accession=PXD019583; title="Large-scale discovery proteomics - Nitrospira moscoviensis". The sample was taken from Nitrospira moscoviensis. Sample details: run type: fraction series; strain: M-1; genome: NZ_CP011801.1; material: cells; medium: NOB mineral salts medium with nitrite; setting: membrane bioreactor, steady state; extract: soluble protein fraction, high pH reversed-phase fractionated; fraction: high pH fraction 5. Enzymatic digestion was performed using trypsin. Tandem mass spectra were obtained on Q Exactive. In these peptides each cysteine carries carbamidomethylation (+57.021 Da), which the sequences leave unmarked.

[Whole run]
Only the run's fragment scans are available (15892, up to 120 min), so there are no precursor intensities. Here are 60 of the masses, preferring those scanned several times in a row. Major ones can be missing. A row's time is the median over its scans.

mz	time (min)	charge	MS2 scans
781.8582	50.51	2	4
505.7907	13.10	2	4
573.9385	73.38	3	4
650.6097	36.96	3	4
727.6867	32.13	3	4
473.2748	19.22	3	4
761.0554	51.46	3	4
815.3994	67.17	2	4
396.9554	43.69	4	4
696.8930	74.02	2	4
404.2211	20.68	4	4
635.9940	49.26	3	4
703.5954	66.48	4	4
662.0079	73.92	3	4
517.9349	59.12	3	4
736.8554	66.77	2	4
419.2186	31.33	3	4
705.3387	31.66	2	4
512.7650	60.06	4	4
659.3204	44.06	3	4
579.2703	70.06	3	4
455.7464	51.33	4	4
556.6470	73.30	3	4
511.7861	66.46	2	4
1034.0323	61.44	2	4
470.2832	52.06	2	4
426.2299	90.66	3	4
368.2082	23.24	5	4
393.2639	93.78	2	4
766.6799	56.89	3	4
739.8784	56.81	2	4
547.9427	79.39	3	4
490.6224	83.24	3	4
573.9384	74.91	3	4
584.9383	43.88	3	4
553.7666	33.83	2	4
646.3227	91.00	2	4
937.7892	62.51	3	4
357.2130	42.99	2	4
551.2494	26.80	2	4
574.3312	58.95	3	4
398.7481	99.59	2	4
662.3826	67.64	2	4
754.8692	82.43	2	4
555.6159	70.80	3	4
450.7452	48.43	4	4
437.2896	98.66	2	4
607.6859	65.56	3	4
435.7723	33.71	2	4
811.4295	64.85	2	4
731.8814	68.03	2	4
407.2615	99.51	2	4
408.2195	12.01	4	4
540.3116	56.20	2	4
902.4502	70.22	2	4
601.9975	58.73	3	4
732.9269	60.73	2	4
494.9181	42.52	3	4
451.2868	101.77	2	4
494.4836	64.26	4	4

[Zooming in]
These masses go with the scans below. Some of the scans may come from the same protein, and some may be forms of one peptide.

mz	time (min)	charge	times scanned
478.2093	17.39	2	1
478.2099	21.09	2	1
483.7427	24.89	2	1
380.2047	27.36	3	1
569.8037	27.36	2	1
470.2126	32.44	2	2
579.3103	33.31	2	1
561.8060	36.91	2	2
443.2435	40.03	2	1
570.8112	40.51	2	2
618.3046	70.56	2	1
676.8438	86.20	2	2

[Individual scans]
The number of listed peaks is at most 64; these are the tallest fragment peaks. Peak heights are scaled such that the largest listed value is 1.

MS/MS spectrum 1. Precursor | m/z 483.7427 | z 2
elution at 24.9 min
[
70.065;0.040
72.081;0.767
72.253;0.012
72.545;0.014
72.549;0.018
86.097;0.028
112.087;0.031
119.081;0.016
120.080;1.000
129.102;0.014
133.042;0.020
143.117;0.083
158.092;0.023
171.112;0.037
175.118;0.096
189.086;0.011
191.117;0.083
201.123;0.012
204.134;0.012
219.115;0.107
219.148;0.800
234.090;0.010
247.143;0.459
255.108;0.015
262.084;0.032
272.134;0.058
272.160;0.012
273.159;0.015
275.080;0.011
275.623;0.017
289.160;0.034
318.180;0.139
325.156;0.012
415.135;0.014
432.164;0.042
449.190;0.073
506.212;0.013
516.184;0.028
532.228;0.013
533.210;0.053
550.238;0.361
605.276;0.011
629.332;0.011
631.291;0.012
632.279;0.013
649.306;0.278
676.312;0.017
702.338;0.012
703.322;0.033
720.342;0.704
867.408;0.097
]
Call: VFAVTCNR
ID confidence: near certain, 99%
Other possibilities: none
What each peak is: V immonium = 72.081, R-NH3 immonium = 112.087, F immonium = 120.080, C(cam) immonium = 133.042, int. AV-CO = 143.117, y1-NH3 = 158.092, int. AV = 171.112, y1 = 175.118, int. VT = 201.123, a2 = 219.148, int. TC-CO = 234.090, b2 = 247.143, int. TC = 262.084, y2-NH3 = 272.134, int. AVT = 272.160, int. CN = 275.080, y4++ = 275.623, y2 = 289.160, b3 = 318.180, y5++ = 325.156, y3-NH3 = 432.164, y3 = 449.190, y4-H2O = 532.228, y4-NH3 = 533.210, y4 = 550.238, y5-H2O = 631.291, y5-NH3 = 632.279, y5 = 649.306, y6-H2O = 702.338, y6-NH3 = 703.322, y6 = 720.342, y7 = 867.408

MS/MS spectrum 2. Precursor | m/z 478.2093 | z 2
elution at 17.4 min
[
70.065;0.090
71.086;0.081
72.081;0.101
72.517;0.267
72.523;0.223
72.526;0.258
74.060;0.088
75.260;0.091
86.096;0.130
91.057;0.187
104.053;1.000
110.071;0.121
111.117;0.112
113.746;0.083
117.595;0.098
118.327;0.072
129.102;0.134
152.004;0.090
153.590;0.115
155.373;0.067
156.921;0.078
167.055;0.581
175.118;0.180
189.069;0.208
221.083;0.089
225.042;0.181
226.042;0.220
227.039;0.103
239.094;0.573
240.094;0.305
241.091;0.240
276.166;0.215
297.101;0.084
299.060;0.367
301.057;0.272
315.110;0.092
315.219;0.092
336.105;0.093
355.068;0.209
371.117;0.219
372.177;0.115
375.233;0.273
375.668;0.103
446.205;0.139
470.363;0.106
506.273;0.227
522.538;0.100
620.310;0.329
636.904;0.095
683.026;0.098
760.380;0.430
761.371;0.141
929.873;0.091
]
Call: MGM[Oxidation]NMVTR
ID confidence: very likely, 95%
Other possibilities: none
What each peak is: V immonium = 72.081, T immonium = 74.060, M immonium = 104.053, y1 = 175.118, b2 = 189.069, y2 = 276.166, b3 = 336.105, y3 = 375.233, y6-NH3++ = 375.668, int. NMVT = 446.205, y4 = 506.273, y5 = 620.310

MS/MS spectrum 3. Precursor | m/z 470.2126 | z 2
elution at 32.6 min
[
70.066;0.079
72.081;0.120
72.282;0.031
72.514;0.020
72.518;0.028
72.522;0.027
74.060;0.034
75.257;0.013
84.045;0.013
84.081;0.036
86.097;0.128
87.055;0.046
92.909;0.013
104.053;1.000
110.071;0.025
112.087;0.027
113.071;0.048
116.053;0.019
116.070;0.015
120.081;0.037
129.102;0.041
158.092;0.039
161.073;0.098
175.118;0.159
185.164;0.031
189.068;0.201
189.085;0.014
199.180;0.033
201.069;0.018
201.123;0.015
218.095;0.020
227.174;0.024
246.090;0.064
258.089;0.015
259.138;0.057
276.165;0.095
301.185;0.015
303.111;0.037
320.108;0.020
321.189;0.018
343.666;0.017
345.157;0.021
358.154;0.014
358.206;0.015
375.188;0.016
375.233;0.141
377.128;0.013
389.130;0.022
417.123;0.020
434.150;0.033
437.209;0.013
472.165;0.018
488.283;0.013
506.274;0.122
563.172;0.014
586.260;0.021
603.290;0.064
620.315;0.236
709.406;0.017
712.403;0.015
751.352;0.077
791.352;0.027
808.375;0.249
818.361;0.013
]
Relative to scan 2, the neutral mass is about 15.99 Da lighter. Shared peaks include that scan's b2, y1, y2, y3, y4 and y5. Moved by the same mass: that scan's b3 to 320.108.
Call: MGMNMVTR
ID confidence: near certain, 99%
Other possibilities: none
What each peak is: V immonium = 72.081, T immonium = 74.060, N immonium = 87.055, M immonium = 104.053, R-NH3 immonium = 112.087, y1-NH3 = 158.092, a2 = 161.073, y1 = 175.118, b2 = 189.068, int. VT = 201.123, int. MN-CO = 218.095, int. MN = 246.090, y2-NH3 = 259.138, y2 = 276.165, int. GMN = 303.111, b3 = 320.108, int. NMV = 345.157, y3-NH3 = 358.206, y3 = 375.233, int. MNM = 377.128, b4-NH3 = 417.123, b4 = 434.150, y4 = 506.274, y5-NH3 = 603.290, y5 = 620.315, y6 = 751.352, y7-NH3 = 791.352, y7 = 808.375

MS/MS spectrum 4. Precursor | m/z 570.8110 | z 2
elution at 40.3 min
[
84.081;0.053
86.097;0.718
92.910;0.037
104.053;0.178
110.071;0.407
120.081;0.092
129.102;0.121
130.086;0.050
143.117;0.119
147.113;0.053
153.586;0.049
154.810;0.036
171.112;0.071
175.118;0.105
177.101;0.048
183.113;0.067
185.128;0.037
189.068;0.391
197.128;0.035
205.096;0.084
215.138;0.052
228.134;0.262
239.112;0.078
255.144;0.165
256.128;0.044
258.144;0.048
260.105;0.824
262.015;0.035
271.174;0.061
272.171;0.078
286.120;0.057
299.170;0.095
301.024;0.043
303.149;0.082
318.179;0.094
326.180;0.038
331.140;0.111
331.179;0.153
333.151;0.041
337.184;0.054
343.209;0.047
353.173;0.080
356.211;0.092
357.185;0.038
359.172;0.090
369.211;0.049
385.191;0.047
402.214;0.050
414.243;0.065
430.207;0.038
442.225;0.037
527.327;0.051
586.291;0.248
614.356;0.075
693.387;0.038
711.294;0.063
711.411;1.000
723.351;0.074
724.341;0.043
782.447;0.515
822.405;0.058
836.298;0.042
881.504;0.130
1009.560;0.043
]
Call: MGAVAPSLAAPR
ID confidence: near certain, 99%
Other possibilities: none
What each peak is: L/I immonium = 86.097, M immonium = 104.053, int. AV-CO = 143.117, int. AV = 171.112, y1 = 175.118, int. LA = 185.128, b2 = 189.068, int. GAV = 228.134, y2-NH3 = 255.144, int. APS = 256.128, b3 = 260.105, y2 = 272.171, y6-NH3++ = 299.170, y3-NH3 = 326.180, a4 = 331.179, y3 = 343.209, y7++ = 356.211, b4 = 359.172, int. APSL = 369.211, a5 = 402.214, y4 = 414.243, b5 = 430.207, y5 = 527.327, y6 = 614.356, y7 = 711.411, y8 = 782.447, y9 = 881.504, y11 = 1009.560

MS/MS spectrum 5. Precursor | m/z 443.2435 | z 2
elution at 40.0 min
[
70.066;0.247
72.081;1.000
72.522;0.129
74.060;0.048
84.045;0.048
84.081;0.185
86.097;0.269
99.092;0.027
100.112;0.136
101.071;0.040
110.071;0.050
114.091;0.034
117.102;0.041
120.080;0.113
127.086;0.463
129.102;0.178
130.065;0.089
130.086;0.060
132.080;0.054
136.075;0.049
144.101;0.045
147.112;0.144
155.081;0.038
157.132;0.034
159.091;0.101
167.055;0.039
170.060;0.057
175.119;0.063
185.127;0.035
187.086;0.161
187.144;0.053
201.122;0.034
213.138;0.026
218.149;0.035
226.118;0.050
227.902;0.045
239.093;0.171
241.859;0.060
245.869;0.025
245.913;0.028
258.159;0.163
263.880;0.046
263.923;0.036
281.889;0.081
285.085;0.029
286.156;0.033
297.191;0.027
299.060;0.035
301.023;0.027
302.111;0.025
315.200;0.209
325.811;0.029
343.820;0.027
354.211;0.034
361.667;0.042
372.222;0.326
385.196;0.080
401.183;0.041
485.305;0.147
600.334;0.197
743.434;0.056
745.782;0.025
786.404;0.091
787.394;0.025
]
Call: VWDIGPAK
ID confidence: near certain, 99%
Other possibilities: none
What each peak is: P immonium = 70.066, V immonium = 72.081, K-NH3 immonium = 84.081, L/I immonium = 86.097, int. GP-CO = 127.086, y1-H2O = 129.102, y1-NH3 = 130.086, y1 = 147.112, int. GP = 155.081, W immonium = 159.091, y2-NH3 = 201.122, y2 = 218.149, int. GPA = 226.118, a2 = 258.159, b2 = 286.156, y3-H2O = 297.191, int. WD = 302.111, y3 = 315.200, y4-H2O = 354.211, y4 = 372.222, y7-NH3++ = 385.196, b3 = 401.183, y5 = 485.305, y6 = 600.334, y7 = 786.404

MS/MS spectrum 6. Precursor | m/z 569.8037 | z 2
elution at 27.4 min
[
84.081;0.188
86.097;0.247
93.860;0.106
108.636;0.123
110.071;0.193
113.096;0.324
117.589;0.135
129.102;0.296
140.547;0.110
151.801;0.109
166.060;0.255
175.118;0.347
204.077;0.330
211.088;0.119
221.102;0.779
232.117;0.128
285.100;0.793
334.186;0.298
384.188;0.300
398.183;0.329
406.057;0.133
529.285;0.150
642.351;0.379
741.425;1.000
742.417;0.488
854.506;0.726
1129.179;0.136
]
Call: M[Oxidation]HIVAGLPER
ID confidence: very likely, 90%
Other possibilities: none
What each peak is: L/I immonium = 86.097, H immonium = 110.071, y1 = 175.118, b2-CH4SO = 221.102, b2 = 285.100, b3-CH4SO = 334.186, y3-NH3 = 384.188, b3 = 398.183, y6 = 642.351, y7 = 741.425, y8 = 854.506

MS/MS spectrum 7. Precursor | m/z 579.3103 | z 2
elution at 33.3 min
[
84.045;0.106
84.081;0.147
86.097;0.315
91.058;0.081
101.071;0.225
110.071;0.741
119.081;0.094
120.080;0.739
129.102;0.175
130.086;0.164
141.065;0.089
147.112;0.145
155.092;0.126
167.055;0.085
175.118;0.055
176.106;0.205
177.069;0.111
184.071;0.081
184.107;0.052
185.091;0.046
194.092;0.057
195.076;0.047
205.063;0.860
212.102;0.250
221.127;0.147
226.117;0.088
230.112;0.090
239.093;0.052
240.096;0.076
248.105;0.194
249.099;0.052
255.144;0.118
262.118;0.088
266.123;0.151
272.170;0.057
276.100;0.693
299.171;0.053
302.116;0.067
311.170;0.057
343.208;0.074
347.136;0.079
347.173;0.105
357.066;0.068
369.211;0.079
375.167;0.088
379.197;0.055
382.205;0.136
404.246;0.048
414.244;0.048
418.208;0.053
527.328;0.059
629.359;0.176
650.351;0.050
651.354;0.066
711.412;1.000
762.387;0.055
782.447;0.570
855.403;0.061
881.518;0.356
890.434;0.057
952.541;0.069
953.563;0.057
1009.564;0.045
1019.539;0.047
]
Call: M[Oxidation]GAVAPSLAAPR with an M+1 precursor
ID confidence: near certain, 99%
Other possibilities: none
What each peak is: L/I immonium = 86.097, b2-CH4SO = 141.065, y1 = 175.118, a2 = 177.069, int. PS = 185.091, b2 = 205.063, b3-CH4SO = 212.102, a3 = 248.105, y2-NH3 = 255.144, y2 = 272.170, b3 = 276.100, y6-NH3++ = 299.171, b4-CH4SO = 311.170, y3 = 343.208, a4 = 347.173, int. APSL = 369.211, b4 = 375.167, b5-CH4SO = 382.205, y4 = 414.244, y5 = 527.328, y7 = 711.412, y8 = 782.447, y9 = 881.518

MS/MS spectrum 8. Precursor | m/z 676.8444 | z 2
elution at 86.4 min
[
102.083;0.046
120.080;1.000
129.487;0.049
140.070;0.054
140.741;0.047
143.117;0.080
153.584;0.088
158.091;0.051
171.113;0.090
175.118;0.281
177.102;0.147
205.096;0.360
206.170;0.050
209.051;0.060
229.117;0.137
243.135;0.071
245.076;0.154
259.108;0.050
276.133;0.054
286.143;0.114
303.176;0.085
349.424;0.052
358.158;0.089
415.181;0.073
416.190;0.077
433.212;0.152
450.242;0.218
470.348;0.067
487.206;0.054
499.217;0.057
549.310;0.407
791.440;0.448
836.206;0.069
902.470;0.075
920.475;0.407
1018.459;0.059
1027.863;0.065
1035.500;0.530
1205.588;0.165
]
Call: FGLDEIEVFQR
ID confidence: near certain, 99%
Other possibilities: none
What each peak is: F immonium = 120.080, int. GL-CO = 143.117, y1-NH3 = 158.091, int. GL = 171.113, y1 = 175.118, a2 = 177.102, b2 = 205.096, int. LD = 229.117, int. DE = 245.076, int. FQ = 276.133, y2 = 303.176, int. LDE = 358.158, int. GLDE = 415.181, b4 = 433.212, y3 = 450.242, y4 = 549.310, y6 = 791.440, y7-H2O = 902.470, y7 = 920.475, y8 = 1035.500

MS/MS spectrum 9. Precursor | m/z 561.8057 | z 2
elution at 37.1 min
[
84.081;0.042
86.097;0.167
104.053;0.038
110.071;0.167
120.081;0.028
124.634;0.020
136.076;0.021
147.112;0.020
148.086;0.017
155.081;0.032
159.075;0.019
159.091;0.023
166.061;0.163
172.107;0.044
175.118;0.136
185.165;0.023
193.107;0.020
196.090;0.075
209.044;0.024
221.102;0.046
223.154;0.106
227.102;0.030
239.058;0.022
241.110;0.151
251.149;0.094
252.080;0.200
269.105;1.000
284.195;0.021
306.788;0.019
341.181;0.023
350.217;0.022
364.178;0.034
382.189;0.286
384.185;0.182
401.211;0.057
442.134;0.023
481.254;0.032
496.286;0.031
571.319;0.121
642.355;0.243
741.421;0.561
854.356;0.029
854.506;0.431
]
Against scan 6, the neutral mass is about 16.00 Da lighter. Shared peaks include that scan's y1, y6, y7 and y8. Moved by the same mass: that scan's b2 to 269.105, b3 to 382.189.
Call: MHIVAGLPER
ID confidence: near certain, 99%
Other possibilities: none
What each peak is: L/I immonium = 86.097, M immonium = 104.053, H immonium = 110.071, y1 = 175.118, int. HI-CO = 223.154, int. PE = 227.102, a2 = 241.110, int. HI = 251.149, b2 = 269.105, int. IVA = 284.195, int. HIV = 350.217, b3-H2O = 364.178, b3 = 382.189, y3-NH3 = 384.185, y3 = 401.211, b4 = 481.254, y9++ = 496.286, y5 = 571.319, y6 = 642.355, y7 = 741.421, y8 = 854.506

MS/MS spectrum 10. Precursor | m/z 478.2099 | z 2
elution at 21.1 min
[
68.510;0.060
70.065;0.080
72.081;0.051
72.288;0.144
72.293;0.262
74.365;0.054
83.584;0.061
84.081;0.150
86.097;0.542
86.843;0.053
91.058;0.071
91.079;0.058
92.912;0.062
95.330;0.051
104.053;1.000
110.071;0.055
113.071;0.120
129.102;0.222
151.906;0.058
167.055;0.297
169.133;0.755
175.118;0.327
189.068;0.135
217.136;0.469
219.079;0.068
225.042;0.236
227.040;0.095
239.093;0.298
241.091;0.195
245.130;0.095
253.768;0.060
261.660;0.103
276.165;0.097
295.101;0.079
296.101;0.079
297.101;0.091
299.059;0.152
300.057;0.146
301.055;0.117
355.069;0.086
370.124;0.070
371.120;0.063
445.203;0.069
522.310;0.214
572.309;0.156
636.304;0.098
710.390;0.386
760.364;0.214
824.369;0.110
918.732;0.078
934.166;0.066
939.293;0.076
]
The same precursor as scan 2, but 4 min later. A modification may sit on another residue here, which would move the fragments between the two sites. Recurring here: that scan's b2, y1 and y2.
Call: MGMNM[Oxidation]VTR
ID confidence: very likely, 90%
Other possibilities: MGM[Oxidation]NMVTR, long shot, 10%
Localization is not certain.
What each peak is (best match): V immonium = 72.081, M immonium = 104.053, y1 = 175.118, b2 = 189.068, y2 = 276.165, y5-CH4SO = 572.309, y7 = 824.369

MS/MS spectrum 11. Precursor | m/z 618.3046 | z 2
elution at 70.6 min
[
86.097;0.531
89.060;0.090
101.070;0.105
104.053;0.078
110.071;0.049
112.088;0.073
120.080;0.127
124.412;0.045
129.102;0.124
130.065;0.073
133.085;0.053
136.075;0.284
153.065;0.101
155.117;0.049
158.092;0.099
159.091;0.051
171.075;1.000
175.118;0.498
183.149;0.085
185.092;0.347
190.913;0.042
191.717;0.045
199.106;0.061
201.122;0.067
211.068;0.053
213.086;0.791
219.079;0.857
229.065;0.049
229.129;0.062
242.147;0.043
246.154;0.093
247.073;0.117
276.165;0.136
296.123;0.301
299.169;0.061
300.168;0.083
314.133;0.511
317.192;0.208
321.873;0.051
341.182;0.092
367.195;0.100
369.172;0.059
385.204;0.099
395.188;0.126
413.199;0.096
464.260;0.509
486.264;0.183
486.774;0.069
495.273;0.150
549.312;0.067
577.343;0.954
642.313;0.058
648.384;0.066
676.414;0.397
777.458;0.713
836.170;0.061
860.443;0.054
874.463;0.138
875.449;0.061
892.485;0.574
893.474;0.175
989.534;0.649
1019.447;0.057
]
Call: DMPDTVLFAAR
ID confidence: near certain, 99%
Other possibilities: none
What each peak is: L/I immonium = 86.097, M immonium = 104.053, R-NH3 immonium = 112.088, F immonium = 120.080, y1-NH3 = 158.092, y1 = 175.118, int. PD-CO = 185.092, int. TV = 201.122, int. PD = 213.086, a2 = 219.079, b2-H2O = 229.065, y2-NH3 = 229.129, y2 = 246.154, b2 = 247.073, int. PDT-H2O = 296.123, y3-NH3 = 300.168, int. PDT = 314.133, y3 = 317.192, int. PDTV = 413.199, y4 = 464.260, y9-H2O++ = 486.264, y9++ = 495.273, y5 = 577.343, y6 = 676.414, y7 = 777.458, y8 = 892.485, y9 = 989.534

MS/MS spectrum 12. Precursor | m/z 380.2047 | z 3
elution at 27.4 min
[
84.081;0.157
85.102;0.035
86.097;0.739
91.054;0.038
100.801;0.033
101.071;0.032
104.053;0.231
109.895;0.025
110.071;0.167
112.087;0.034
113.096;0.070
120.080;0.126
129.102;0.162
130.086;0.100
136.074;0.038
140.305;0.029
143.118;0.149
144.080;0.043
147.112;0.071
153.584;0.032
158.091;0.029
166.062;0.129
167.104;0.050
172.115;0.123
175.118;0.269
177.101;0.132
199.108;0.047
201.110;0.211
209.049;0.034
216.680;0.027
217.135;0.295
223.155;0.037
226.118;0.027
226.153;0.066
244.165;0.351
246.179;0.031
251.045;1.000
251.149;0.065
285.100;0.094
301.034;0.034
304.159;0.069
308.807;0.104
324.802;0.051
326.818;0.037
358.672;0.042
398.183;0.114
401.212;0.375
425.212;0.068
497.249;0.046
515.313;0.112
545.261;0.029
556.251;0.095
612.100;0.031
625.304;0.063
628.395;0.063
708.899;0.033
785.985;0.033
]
The same neutral mass as scan 6, at another charge and at about the same time. Shared peaks include scan 6's b2, b3 and y1.
Call: M[Oxidation]HIVAGLPER
ID confidence: near certain, 99%
Other possibilities: none
What each peak is: L/I immonium = 86.097, M immonium = 104.053, H immonium = 110.071, R-NH3 immonium = 112.087, y1-NH3 = 158.091, y1 = 175.118, y3++ = 201.110, b2 = 285.100, y2 = 304.159, b3 = 398.183, y3 = 401.212, b4 = 497.249, b6 = 625.304

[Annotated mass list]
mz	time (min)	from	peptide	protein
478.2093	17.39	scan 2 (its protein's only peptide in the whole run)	MGM[Oxidation]NMVTR	gnd (rests on one peptide)
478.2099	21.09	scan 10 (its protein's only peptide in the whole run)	MGMNM[Oxidation]VTR (site uncertain)	gnd (rests on one peptide)
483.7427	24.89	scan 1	VFAVTCNR	Putative N-carbamoyl-D-amino acid hydrolase (A0A0K2GHA1)
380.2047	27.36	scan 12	M[Oxidation]HIVAGLPER	Putative N-carbamoyl-D-amino acid hydrolase (A0A0K2GHA1)
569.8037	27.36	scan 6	M[Oxidation]HIVAGLPER	Putative N-carbamoyl-D-amino acid hydrolase (A0A0K2GHA1)
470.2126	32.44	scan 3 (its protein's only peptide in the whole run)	MGMNMVTR	gnd (rests on one peptide)
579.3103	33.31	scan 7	M[Oxidation]GAVAPSLAAPR with an M+1 precursor	DUF4261 domain-containing protein (A0A0K2GIA8)
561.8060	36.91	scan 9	MHIVAGLPER	Putative N-carbamoyl-D-amino acid hydrolase (A0A0K2GHA1)
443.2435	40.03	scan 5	VWDIGPAK	Putative N-carbamoyl-D-amino acid hydrolase (A0A0K2GHA1)
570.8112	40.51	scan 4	MGAVAPSLAAPR	DUF4261 domain-containing protein (A0A0K2GIA8)
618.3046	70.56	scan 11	DMPDTVLFAAR	DUF4261 domain-containing protein (A0A0K2GIA8)
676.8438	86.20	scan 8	FGLDEIEVFQR	DUF4261 domain-containing protein (A0A0K2GIA8)

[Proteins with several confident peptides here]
- Scans 1, 5, 6, 9 and 12: 3 peptides of Putative N-carbamoyl-D-amino acid hydrolase (NITMOv2_3595, A0A0K2GHA1). These scans cover residues 77-86, 129-136 and 186-193 of its 263 residues.
- Scans 4, 7, 8 and 11: 3 peptides of DUF4261 domain-containing protein (NITMOv2_4327, A0A0K2GIA8). These scans cover residues 90-112 and 176-186 of its 249 residues.